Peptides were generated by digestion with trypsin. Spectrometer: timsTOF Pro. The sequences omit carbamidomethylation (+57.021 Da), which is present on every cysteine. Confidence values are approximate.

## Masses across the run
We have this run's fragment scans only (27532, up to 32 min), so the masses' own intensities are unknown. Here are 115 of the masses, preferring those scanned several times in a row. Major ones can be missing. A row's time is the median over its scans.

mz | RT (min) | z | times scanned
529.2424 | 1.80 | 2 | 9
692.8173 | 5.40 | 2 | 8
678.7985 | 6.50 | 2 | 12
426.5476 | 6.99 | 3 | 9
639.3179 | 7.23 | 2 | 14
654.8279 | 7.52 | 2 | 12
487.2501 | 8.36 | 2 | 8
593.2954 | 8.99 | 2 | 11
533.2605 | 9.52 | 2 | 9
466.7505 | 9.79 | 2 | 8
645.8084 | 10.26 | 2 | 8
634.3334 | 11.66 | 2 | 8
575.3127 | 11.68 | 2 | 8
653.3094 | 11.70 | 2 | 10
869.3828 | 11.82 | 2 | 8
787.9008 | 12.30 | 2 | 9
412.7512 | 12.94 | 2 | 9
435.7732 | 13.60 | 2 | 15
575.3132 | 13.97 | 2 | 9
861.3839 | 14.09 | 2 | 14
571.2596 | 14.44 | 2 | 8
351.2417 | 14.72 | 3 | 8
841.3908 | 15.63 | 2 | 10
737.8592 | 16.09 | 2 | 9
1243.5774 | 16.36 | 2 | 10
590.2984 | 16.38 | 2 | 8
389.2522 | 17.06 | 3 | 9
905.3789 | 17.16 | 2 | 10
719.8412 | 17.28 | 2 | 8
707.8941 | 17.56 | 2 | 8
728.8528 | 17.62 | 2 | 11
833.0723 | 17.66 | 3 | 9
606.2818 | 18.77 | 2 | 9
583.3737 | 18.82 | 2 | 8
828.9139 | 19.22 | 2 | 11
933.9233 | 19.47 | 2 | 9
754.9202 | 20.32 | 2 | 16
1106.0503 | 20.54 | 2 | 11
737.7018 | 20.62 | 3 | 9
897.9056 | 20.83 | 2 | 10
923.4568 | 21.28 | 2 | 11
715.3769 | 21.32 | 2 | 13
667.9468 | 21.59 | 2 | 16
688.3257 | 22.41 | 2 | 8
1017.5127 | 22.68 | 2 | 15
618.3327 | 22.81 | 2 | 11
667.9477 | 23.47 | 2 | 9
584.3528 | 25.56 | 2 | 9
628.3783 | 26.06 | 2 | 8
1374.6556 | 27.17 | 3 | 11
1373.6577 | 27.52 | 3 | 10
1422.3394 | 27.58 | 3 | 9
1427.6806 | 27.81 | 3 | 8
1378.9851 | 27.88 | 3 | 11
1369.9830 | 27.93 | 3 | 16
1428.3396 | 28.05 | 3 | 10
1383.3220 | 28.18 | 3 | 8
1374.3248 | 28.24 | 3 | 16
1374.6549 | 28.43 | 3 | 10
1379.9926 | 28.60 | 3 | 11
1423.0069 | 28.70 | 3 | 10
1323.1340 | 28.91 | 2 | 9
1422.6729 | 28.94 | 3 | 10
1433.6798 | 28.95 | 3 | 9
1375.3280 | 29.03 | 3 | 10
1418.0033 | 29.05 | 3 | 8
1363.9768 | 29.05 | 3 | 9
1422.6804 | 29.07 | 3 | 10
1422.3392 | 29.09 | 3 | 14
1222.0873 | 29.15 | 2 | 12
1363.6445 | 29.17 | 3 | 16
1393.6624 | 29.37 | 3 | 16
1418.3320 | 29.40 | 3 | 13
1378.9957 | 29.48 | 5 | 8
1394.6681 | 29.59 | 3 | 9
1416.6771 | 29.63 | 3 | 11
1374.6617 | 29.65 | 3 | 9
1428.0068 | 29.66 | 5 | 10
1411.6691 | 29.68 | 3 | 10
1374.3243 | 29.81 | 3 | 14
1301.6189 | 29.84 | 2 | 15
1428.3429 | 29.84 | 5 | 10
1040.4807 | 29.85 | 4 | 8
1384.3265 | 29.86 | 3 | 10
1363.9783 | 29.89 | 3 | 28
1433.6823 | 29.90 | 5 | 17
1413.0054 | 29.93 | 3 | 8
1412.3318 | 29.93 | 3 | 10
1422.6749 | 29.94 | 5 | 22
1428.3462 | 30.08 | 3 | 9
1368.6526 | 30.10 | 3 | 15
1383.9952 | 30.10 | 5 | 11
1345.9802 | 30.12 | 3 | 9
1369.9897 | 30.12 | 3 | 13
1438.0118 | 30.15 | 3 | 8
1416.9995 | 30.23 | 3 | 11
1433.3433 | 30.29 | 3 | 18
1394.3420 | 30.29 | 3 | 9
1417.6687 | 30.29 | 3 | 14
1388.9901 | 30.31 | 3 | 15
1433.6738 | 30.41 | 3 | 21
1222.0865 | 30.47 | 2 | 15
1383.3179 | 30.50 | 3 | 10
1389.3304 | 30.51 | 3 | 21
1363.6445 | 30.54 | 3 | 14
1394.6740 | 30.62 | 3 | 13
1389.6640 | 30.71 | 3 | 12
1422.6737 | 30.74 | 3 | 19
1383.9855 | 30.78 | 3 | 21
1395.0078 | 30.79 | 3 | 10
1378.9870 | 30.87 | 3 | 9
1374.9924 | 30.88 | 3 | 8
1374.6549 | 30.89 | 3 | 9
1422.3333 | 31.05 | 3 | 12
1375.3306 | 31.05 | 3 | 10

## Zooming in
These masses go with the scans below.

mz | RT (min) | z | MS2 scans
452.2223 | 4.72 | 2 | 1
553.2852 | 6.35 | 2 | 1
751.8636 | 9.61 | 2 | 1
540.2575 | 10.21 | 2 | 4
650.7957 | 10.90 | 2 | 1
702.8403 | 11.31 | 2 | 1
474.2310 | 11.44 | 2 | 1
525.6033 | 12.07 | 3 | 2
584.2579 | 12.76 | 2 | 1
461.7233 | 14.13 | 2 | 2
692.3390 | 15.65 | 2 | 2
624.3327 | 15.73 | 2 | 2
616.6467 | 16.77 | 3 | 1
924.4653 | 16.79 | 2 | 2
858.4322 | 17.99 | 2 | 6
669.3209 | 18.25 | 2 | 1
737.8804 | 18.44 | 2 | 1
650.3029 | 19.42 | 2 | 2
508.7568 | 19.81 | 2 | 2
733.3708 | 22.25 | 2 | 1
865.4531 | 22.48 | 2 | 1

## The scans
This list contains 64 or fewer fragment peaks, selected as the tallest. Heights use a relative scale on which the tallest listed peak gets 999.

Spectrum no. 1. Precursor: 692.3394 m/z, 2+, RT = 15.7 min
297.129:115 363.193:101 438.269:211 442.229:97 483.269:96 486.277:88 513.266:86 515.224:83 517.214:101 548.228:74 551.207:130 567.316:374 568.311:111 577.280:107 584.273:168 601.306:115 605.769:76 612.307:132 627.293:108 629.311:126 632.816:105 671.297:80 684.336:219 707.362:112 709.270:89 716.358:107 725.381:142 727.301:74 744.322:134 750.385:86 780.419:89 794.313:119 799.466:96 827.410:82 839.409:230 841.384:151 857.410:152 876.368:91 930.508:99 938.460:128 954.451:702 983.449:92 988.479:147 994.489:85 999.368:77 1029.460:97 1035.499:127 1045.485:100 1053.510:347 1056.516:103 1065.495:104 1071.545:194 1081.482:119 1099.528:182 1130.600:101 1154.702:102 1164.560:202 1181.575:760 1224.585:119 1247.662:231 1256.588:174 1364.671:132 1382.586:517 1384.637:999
Fragment ions: 1045.485 = y11, 438.269 = b4, 567.316 = b5, 725.381 = b7, 839.409 = b9, 954.451 = b10, 1053.510 = b11, 1181.575 = b12, 584.273 = y6-H2O, 707.362 = b7-H2O, 1035.499 = b11-H2O, 1164.560 = b12-NH3
Possible peptides: {"LPQVEGTGGDVQPS": 0.98}

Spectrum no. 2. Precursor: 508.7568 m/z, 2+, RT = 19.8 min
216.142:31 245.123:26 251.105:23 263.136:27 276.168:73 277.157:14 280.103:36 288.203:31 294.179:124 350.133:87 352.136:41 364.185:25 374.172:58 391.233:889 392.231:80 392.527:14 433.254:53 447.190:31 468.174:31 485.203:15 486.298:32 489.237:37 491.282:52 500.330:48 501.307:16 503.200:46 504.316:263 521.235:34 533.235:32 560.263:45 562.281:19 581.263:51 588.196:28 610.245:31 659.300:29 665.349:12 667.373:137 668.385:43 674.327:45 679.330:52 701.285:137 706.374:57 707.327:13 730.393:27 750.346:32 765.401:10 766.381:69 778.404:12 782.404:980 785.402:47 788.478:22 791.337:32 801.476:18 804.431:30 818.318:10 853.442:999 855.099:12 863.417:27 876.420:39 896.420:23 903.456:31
Fragment ions: 294.179 = y2, 391.233 = y3, 504.316 = y4, 667.373 = y5, 782.404 = y6, 853.442 = y7, 350.133 = b3, 276.168 = y2-H2O, 277.157 = y2-NH3
Possible peptides: {"YADYLPFK": 0.99}

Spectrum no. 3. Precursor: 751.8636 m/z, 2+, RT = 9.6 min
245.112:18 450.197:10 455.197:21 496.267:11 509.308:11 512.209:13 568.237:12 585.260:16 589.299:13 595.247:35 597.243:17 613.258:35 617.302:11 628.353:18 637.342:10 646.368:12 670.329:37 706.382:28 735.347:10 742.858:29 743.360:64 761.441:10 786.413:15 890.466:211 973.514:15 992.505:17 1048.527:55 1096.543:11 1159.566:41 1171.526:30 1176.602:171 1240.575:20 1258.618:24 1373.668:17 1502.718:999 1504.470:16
Fragment ions: 245.112 = y2, 706.382 = y6, 890.466 = y8, 496.267 = y9++, 1048.527 = y10, 1176.602 = y11, 670.329 = y12++, 455.197 = b3, 512.209 = b4, 613.258 = b5, 1258.618 = b11, 973.514 = y9-H2O, 1159.566 = y11-NH3, 595.247 = b5-H2O, 585.260 = a5, 742.858 = parent-H2O++, 743.360 = parent-NH3++, 1502.718 = parent, 450.197 = YQGT internal, 509.308 = PSPVK internal, 646.368 = PSPVKH internal
Possible peptides: {"YYQGTPSPVKHPE": 0.99}

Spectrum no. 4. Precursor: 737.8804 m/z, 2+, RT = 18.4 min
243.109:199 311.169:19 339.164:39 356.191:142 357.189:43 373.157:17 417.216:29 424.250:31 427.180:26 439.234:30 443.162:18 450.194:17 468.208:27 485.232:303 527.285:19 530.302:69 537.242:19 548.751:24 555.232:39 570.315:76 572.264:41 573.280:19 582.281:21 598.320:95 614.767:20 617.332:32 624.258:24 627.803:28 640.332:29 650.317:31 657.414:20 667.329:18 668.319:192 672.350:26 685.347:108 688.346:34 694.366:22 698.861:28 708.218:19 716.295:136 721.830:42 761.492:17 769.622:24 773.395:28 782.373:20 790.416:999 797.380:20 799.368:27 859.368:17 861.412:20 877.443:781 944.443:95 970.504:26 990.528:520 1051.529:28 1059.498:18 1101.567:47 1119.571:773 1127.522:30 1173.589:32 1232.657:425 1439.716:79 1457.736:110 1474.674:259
Fragment ions: 417.216 = y3, 530.302 = y4, 790.416 = y6, 877.443 = y7, 990.528 = y8, 1119.571 = y9, 1232.657 = y10, 243.109 = b2, 356.191 = b3, 485.232 = b4, 598.320 = b5, 685.347 = b6, 773.395 = y6-NH3, 1101.567 = y9-H2O, 672.350 = y11-NH3++, 339.164 = b3-NH3, 468.208 = b4-NH3, 668.319 = b6-NH3
Possible peptides: {"NQIELSPYLQNR": 0.99}

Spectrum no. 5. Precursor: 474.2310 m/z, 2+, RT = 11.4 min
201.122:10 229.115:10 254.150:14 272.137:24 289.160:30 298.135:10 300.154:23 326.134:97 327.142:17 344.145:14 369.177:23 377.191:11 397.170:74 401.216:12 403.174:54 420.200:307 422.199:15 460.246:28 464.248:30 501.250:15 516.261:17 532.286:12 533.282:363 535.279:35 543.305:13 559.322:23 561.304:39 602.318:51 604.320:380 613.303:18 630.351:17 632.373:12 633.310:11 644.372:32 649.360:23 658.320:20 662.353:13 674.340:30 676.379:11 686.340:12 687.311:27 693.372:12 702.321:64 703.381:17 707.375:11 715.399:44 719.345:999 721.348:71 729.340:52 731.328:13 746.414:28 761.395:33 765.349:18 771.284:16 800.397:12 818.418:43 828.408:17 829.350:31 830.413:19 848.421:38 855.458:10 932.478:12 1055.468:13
Fragment ions: 289.160 = y2, 420.200 = y3, 533.282 = y4, 604.320 = y5, 719.345 = y6, 818.418 = y7, 229.115 = b2, 344.145 = b3, 272.137 = y2-NH3, 403.174 = y3-NH3, 516.261 = y4-NH3, 702.321 = y6-NH3, 800.397 = y7-H2O, 326.134 = b3-H2O, 397.170 = b4-H2O, 201.122 = a2, 300.154 = DAI internal
Possible peptides: {"EVDAIMNR": 0.99}

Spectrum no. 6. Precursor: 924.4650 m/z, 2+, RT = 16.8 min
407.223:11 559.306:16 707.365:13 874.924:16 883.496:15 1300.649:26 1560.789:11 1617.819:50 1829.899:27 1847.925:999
Fragment ions: 559.306 = y5, 883.496 = y8, 1300.649 = y13, 707.365 = y14++, 1560.789 = y15, 1617.819 = y16, 874.924 = y17++, 1847.925 = parent
Possible peptides: {"VMGFIGGTSDRPAPISDK": 0.90}

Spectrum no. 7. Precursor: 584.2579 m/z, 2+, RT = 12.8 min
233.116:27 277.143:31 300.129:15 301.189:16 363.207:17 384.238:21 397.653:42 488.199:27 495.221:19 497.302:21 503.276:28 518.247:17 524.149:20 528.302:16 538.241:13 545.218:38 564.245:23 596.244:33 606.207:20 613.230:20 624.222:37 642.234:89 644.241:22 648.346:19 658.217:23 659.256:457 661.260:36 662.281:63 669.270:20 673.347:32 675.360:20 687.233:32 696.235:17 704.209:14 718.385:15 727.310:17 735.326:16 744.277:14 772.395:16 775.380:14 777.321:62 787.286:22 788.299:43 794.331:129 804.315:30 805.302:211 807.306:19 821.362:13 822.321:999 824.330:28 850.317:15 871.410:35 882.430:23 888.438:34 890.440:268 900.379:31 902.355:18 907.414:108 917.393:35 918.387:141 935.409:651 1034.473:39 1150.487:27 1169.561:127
Fragment ions: 233.116 = y2, 488.199 = b4, 545.218 = b5, 659.256 = b6, 822.321 = b7, 935.409 = b8, 1034.473 = b9, 642.234 = b6-NH3, 804.315 = b7-H2O, 805.302 = b7-NH3, 917.393 = b8-H2O, 918.387 = b8-NH3, 794.331 = a7, 907.414 = a8
Possible peptides: {"KDEDGNYLVD": 0.99}

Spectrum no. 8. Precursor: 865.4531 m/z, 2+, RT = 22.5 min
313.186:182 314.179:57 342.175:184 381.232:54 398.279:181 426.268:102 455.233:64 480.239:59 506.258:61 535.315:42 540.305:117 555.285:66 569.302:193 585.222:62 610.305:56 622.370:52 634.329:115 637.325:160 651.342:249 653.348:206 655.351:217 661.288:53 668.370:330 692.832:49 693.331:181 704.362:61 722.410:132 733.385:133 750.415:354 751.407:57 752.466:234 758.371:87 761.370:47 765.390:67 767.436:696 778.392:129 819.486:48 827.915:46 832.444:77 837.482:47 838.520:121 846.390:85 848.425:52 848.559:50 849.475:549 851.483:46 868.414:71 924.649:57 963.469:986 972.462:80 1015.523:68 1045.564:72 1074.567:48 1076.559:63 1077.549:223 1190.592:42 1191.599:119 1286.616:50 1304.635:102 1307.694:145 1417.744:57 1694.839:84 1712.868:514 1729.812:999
Fragment ions: 480.239 = y4, 963.469 = y9, 1076.559 = y10, 1190.592 = y11, 1304.635 = y12, 1417.744 = y13, 313.186 = b3, 426.268 = b4, 540.305 = b5, 767.436 = b7, 846.390 = y8-H2O, 1286.616 = y12-H2O, 637.325 = b6-NH3, 750.415 = b7-NH3, 849.475 = b8-NH3, 342.175 = NLN internal
Possible peptides: {"VVNLNNLVPGTEFEGK": 0.90}

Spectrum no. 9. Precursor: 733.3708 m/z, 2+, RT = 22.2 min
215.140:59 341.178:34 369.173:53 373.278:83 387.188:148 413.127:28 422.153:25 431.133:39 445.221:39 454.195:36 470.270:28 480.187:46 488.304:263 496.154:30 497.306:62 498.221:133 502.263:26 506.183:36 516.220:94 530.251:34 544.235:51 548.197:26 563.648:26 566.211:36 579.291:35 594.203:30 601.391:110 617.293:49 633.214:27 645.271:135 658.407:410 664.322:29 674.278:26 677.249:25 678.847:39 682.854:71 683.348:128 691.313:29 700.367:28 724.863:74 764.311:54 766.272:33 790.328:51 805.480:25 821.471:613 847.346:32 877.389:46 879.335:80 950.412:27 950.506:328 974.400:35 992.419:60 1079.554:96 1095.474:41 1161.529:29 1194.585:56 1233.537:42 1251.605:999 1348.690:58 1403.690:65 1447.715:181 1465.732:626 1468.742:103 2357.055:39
Fragment ions: 373.278 = y3, 488.304 = y4, 601.391 = y5, 658.407 = y6, 821.471 = y7, 950.506 = y8, 1079.554 = y9, 1194.585 = y10, 1251.605 = y11, 682.854 = y12++, 215.140 = b2, 387.188 = b4, 516.220 = b5, 645.271 = b6, 617.293 = y11-H2O++, 369.173 = b4-H2O, 498.221 = b5-H2O, 790.328 = b7-H2O, 847.346 = b8-H2O, 724.863 = parent-NH3++, 1465.732 = parent, 422.153 = EEY internal
Possible peptides: {"TLGDEEYGIDILK": 0.99}

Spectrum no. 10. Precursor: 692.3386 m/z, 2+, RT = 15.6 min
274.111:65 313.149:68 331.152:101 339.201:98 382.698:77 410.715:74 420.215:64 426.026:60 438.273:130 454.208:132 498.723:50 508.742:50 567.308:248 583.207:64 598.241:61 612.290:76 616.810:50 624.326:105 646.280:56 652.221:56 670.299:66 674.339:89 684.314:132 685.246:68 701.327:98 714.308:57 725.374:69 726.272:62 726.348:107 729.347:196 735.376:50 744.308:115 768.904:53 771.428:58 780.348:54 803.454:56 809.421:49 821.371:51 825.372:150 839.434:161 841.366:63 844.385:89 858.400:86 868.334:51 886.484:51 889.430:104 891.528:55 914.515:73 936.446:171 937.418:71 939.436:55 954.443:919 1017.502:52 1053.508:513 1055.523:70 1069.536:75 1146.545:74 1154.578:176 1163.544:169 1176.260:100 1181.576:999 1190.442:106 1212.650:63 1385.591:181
The same precursor as scan 1 and at about the same time. Recurring here: scan 1's b4, b5, b7, b10, b11 and b12.
Fragment ions: 331.152 = y3, 339.201 = b3, 438.273 = b4, 567.308 = b5, 624.326 = b6, 725.374 = b7, 839.434 = b9, 954.443 = b10, 1053.508 = b11, 1181.576 = b12, 313.149 = y3-H2O, 936.446 = b10-H2O, 937.418 = b10-NH3, 1163.544 = b12-H2O, 612.290 = PQVEGT internal
Possible peptides: {"LPQVEGTGGDVQPS": 0.99}

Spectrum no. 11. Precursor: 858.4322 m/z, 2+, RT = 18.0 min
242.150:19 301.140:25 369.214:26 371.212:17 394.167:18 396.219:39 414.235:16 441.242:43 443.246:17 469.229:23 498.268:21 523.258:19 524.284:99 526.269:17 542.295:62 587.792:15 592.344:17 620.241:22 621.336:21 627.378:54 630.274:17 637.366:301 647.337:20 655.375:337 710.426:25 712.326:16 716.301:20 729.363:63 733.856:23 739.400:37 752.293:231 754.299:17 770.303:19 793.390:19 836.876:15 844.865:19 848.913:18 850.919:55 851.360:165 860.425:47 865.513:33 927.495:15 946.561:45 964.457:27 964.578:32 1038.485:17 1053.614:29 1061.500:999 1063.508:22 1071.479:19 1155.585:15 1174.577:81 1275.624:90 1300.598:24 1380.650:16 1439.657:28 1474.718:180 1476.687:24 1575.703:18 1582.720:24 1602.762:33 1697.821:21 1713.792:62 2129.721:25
Fragment ions: 752.293 = y6, 851.360 = y7, 964.457 = y8, 1061.500 = y9, 1174.577 = y10, 587.792 = y10++, 1275.624 = y11, 1474.718 = y13, 1602.762 = y14, 242.150 = b2, 441.242 = b4, 542.295 = b5, 655.375 = b6, 865.513 = b8, 964.578 = b9, 729.363 = y13-NH3++, 793.390 = y14-NH3++, 524.284 = b5-H2O, 637.366 = b6-H2O, 946.561 = b9-H2O, 627.378 = a6
Possible peptides: {"LQQATLPIVSNTDCR": 0.99}

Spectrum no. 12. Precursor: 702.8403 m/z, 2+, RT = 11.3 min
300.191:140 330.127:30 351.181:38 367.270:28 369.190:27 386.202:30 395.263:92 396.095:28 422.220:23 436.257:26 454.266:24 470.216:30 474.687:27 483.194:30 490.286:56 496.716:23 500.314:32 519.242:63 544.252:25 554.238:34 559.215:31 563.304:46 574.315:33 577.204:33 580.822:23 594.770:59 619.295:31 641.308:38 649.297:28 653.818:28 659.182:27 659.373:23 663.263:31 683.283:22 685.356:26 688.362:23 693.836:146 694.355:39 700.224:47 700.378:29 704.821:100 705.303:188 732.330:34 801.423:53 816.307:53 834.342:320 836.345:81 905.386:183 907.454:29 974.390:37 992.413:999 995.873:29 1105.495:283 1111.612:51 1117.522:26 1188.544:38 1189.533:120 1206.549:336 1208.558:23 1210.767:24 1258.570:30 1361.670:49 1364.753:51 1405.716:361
Fragment ions: 519.242 = y4, 705.303 = y6, 834.342 = y7, 905.386 = y8, 992.413 = y9, 496.716 = y9++, 1105.495 = y10, 1206.549 = y11, 300.191 = b3, 500.314 = b5, 700.378 = b7, 1258.570 = b12, 386.202 = y3-H2O, 974.390 = y9-H2O, 544.252 = y10-H2O++, 1188.544 = y11-H2O, 1189.533 = y11-NH3, 594.770 = y11-H2O++, 395.263 = b4-H2O, 693.836 = parent-H2O++
Possible peptides: {"VVTISAEGEDEQK": 0.99}

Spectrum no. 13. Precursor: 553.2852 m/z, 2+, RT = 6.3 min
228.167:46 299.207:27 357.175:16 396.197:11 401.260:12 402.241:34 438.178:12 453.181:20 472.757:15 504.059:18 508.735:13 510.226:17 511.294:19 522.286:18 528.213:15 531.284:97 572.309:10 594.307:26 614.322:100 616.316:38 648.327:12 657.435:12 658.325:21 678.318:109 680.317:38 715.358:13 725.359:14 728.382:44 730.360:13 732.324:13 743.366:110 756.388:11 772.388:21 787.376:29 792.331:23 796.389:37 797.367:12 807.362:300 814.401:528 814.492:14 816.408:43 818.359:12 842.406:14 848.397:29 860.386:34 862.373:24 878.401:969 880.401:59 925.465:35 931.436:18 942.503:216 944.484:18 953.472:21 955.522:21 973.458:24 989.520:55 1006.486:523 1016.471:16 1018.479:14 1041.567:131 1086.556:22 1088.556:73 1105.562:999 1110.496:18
Fragment ions: 402.241 = y3, 531.284 = y4, 678.318 = y5, 807.362 = y6, 878.401 = y7, 1006.486 = y8, 228.167 = b2, 299.207 = b3, 818.359 = b7, 931.436 = b8, 614.322 = y5-CH4SO, 743.366 = y6-CH4SO, 814.401 = y7-CH4SO, 860.386 = y7-H2O, 1105.562 = parent, 357.175 = ENL internal
Possible peptides: {"VKAEM(ox)ENLR": 0.99}

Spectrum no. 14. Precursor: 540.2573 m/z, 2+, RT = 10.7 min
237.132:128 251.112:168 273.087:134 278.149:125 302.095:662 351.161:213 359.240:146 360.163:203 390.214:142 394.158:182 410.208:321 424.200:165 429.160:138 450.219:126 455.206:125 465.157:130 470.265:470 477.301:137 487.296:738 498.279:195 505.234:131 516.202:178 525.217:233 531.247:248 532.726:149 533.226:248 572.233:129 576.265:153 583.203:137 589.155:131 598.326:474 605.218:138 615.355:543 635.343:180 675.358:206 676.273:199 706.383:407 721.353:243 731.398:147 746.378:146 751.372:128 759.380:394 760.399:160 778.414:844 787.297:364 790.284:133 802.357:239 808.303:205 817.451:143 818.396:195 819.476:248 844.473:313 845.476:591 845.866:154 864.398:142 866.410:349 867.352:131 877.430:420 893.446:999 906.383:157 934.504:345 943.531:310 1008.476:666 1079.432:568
Fragment ions: 359.240 = y3, 487.296 = y4, 615.355 = y5, 778.414 = y6, 893.446 = y7, 1008.476 = y8, 302.095 = b3, 465.157 = b4, 470.265 = y4-NH3, 598.326 = y5-NH3, 531.247 = parent-H2O++
Possible peptides: {"ADDYQQALR": 0.99}

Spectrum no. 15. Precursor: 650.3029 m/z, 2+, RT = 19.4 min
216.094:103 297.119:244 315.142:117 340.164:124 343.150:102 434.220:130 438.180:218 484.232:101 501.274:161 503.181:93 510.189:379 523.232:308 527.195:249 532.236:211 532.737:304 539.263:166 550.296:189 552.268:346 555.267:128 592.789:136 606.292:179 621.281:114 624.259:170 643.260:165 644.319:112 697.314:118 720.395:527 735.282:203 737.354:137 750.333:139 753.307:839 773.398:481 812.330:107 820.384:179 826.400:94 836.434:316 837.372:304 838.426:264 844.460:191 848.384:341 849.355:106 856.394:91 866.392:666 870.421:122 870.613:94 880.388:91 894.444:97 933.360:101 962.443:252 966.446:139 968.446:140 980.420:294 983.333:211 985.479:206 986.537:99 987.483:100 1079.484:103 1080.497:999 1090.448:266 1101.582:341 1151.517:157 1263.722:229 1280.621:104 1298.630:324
Fragment ions: 434.220 = y4, 773.398 = y7, 985.479 = y9, 624.259 = b6, 753.307 = b7, 866.392 = b8, 980.420 = b9, 870.421 = y8-H2O, 968.446 = y9-NH3, 297.119 = b3-H2O, 510.189 = b5-NH3, 735.282 = b7-H2O, 848.384 = b8-H2O, 849.355 = b8-NH3
Possible peptides: {"QGEPDPELNTSL": 0.99}

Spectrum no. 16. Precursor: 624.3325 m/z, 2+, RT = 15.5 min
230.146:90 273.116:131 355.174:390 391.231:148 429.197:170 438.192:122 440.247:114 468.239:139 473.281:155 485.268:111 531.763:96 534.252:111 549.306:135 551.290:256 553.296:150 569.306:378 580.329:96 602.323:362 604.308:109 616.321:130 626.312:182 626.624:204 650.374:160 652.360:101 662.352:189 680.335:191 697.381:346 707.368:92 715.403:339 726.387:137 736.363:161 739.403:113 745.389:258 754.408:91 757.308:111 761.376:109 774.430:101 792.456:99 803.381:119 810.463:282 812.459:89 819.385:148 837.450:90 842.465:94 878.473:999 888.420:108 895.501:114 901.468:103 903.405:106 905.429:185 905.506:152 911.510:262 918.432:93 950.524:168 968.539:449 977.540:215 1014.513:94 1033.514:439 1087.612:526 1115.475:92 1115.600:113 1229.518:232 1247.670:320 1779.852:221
Fragment ions: 438.192 = y4, 905.429 = y8, 1033.514 = y9, 697.381 = b6, 810.463 = b7, 911.510 = b8, 968.539 = b9, 1115.600 = b10, 534.252 = y5-NH3, 792.456 = b7-H2O, 950.524 = b9-H2O, 468.239 = PEQL internal, 626.312 = PEQLTG internal
Possible peptides: {"LTKPEQLTGFN": 0.99}

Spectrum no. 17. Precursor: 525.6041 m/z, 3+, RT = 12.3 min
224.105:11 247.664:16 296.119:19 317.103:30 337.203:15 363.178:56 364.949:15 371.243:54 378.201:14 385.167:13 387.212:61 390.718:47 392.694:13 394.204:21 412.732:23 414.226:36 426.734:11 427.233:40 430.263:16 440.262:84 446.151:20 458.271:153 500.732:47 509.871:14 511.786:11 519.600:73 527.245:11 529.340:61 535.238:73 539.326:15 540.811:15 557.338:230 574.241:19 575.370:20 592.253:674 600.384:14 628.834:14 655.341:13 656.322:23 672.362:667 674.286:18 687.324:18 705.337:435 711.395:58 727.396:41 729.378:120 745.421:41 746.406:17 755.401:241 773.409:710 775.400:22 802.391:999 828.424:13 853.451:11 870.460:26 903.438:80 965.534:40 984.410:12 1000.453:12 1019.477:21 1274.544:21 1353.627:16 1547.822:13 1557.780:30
Fragment ions: 535.238 = y5, 592.253 = y6, 705.337 = y7, 802.391 = y8, 903.438 = y9, 371.243 = b3, 458.271 = b4, 557.338 = b5, 672.362 = b6, 773.409 = b7, 387.212 = b7++, 870.460 = b8, 574.241 = y6-H2O, 687.324 = y7-H2O, 392.694 = y8-H2O++, 1000.453 = y10-H2O, 500.732 = y10-H2O++, 440.262 = b4-H2O, 539.326 = b5-H2O, 655.341 = b6-NH3, 755.401 = b7-H2O, 378.201 = b7-H2O++, 853.451 = b8-NH3, 426.734 = b8-H2O++, 965.534 = b9-H2O, 511.786 = b10-H2O++, 529.340 = a5, 745.421 = a7, 519.600 = parent-H2O+++, 527.245 = PLGGDS internal
Possible peptides: {"RITSVDTPLGGDSEK": 0.99}

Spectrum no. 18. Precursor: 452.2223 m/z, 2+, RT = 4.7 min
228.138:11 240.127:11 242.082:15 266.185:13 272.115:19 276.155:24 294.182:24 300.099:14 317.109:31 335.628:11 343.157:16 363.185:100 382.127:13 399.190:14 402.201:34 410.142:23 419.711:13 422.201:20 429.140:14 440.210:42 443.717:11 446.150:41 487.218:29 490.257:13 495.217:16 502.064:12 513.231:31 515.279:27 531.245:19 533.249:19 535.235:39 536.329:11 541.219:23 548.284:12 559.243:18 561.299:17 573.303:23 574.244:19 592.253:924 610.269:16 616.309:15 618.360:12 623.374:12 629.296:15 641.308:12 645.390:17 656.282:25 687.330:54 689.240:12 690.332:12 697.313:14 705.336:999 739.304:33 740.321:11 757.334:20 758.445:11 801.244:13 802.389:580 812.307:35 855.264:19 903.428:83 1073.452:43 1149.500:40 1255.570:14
Relative to scan 17, this peptide measures about 671.36 Da lighter. Shared peaks include scan 17's y5, y6, y7 and y8.
Fragment ions: 276.155 = y2, 363.185 = y3, 535.235 = y5, 592.253 = y6, 705.336 = y7, 802.389 = y8, 757.334 = b8, 574.244 = y6-H2O, 687.330 = y7-H2O, 294.182 = b3-H2O, 317.109 = GGDS internal, 343.157 = LGGD internal, 440.210 = PLGGD internal
Possible peptides: {"TPLGGDSEK": 0.99}

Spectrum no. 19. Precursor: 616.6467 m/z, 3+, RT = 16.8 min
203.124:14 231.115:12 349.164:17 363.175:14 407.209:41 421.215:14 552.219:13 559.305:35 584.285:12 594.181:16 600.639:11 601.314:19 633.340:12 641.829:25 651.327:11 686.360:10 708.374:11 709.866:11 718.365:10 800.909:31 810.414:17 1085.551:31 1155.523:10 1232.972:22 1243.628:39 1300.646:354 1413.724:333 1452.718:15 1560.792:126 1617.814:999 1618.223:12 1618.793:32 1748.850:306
The same neutral mass as scan 6, at another charge and at about the same time. The peaks in common include scan 6's y5, y13, y15 and y16.
Fragment ions: 559.305 = y5, 1085.551 = y10, 1243.628 = y12, 1300.646 = y13, 1413.724 = y14, 1560.792 = y15, 1617.814 = y16, 1748.850 = y17, 231.115 = b2
Possible peptides: {"VMGFIGGTSDRPAPISDK": 0.90}

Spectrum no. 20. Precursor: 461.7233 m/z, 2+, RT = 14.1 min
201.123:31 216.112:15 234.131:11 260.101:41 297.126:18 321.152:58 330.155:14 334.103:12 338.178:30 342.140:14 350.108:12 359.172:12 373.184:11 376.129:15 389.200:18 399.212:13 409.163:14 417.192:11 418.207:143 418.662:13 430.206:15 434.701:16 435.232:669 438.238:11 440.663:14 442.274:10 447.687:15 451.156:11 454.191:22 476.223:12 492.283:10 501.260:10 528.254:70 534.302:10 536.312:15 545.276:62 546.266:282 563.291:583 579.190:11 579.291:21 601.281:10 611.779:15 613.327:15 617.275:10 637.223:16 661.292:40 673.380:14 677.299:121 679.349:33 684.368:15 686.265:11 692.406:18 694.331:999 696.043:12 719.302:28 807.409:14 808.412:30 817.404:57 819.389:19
Fragment ions: 338.178 = y2, 435.232 = y3, 563.291 = y4, 694.331 = y5, 807.409 = y6, 321.152 = y2-NH3, 418.207 = y3-NH3, 545.276 = y4-H2O, 546.266 = y4-NH3, 677.299 = y5-NH3, 342.140 = b3-H2O, 201.123 = a2
Possible peptides: {"DLMQPYR": 0.99}

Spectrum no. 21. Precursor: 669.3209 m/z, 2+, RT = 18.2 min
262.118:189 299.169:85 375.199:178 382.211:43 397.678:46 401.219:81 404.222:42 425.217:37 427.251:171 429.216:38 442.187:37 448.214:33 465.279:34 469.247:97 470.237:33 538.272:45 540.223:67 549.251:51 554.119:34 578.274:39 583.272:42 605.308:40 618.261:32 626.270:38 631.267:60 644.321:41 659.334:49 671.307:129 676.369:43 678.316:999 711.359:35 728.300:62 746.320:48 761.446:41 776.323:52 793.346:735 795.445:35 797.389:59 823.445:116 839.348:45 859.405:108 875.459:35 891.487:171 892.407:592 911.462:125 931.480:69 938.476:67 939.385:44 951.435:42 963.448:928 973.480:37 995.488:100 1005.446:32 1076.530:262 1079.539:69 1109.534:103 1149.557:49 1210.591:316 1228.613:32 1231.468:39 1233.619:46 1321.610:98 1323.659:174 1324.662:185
Fragment ions: 678.316 = y5, 793.346 = y6, 892.407 = y7, 963.448 = y8, 1076.530 = y9, 262.118 = b2, 375.199 = b3, 776.323 = y6-NH3, 429.216 = b4-NH3, 299.169 = NIA internal
Possible peptides: {"FNIAVDPDYQR": 0.99}

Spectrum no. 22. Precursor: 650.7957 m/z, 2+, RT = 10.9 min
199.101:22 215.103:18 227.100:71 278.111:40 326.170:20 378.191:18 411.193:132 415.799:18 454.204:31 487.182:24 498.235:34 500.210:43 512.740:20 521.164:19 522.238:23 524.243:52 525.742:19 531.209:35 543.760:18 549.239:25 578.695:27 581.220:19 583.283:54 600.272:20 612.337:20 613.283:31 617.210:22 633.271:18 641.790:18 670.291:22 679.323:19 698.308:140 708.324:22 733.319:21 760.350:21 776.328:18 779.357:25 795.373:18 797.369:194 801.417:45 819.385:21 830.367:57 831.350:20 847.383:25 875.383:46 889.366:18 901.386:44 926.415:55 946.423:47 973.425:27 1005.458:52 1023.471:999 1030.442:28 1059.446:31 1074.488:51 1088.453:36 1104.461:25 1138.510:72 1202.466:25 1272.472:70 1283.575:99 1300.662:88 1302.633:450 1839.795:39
Fragment ions: 411.193 = y4, 583.283 = y6, 698.308 = y7, 797.369 = y8, 926.415 = y9, 1023.471 = y10, 278.111 = b2, 779.357 = y8-H2O, 1005.458 = y10-H2O, 487.182 = b4-NH3, 641.790 = parent-H2O++, 215.103 = VD internal, 227.100 = PE internal, 326.170 = PEV internal, 613.283 = PEVDTA internal
Possible peptides: {"YNPEVDTAPHSA": 0.90}

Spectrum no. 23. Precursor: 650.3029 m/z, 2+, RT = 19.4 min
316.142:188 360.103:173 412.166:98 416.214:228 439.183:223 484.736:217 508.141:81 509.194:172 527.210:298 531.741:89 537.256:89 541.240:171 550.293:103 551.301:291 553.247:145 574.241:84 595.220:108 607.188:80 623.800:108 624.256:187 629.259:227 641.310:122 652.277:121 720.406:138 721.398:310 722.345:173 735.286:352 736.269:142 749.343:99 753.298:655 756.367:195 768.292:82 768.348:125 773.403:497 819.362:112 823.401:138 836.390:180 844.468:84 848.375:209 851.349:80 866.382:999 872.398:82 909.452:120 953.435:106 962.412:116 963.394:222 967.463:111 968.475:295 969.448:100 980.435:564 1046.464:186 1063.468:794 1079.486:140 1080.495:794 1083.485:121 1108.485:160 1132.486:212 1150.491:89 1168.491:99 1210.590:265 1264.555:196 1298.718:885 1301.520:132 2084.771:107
The same precursor as scan 15 and at about the same time. Shared peaks include that scan's b6, b7, b8, b9 and y7.
Fragment ions: 773.403 = y7, 527.210 = b5, 624.256 = b6, 753.298 = b7, 866.382 = b8, 980.435 = b9, 1168.491 = b11, 416.214 = y4-H2O, 756.367 = y7-NH3, 967.463 = y9-H2O, 968.475 = y9-NH3, 509.194 = b5-H2O, 735.286 = b7-H2O, 736.269 = b7-NH3, 848.375 = b8-H2O, 962.412 = b9-H2O, 963.394 = b9-NH3, 1063.468 = b10-H2O, 1150.491 = b11-H2O, 641.310 = parent-H2O++
Possible peptides: {"QGEPDPELNTSL": 0.99}

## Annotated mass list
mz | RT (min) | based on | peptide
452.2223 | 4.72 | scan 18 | TPLGGDSEK
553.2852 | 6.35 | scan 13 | VKAEM(ox)ENLR
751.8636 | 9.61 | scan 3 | YYQGTPSPVKHPE
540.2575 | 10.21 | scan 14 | ADDYQQALR
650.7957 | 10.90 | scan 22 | YNPEVDTAPHSA
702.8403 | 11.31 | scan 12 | VVTISAEGEDEQK
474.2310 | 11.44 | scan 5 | EVDAIMNR
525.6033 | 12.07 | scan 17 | RITSVDTPLGGDSEK
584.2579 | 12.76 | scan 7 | KDEDGNYLVD
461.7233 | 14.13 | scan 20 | DLMQPYR
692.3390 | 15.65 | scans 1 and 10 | LPQVEGTGGDVQPS
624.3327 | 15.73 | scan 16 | LTKPEQLTGFN
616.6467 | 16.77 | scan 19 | VMGFIGGTSDRPAPISDK
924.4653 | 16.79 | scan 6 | VMGFIGGTSDRPAPISDK
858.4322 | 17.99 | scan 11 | LQQATLPIVSNTDCR
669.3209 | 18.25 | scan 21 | FNIAVDPDYQR
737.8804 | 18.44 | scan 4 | NQIELSPYLQNR
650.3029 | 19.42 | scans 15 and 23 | QGEPDPELNTSL
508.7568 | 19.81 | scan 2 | YADYLPFK
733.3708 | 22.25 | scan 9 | TLGDEEYGIDILK
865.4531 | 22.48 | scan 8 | VVNLNNLVPGTEFEGK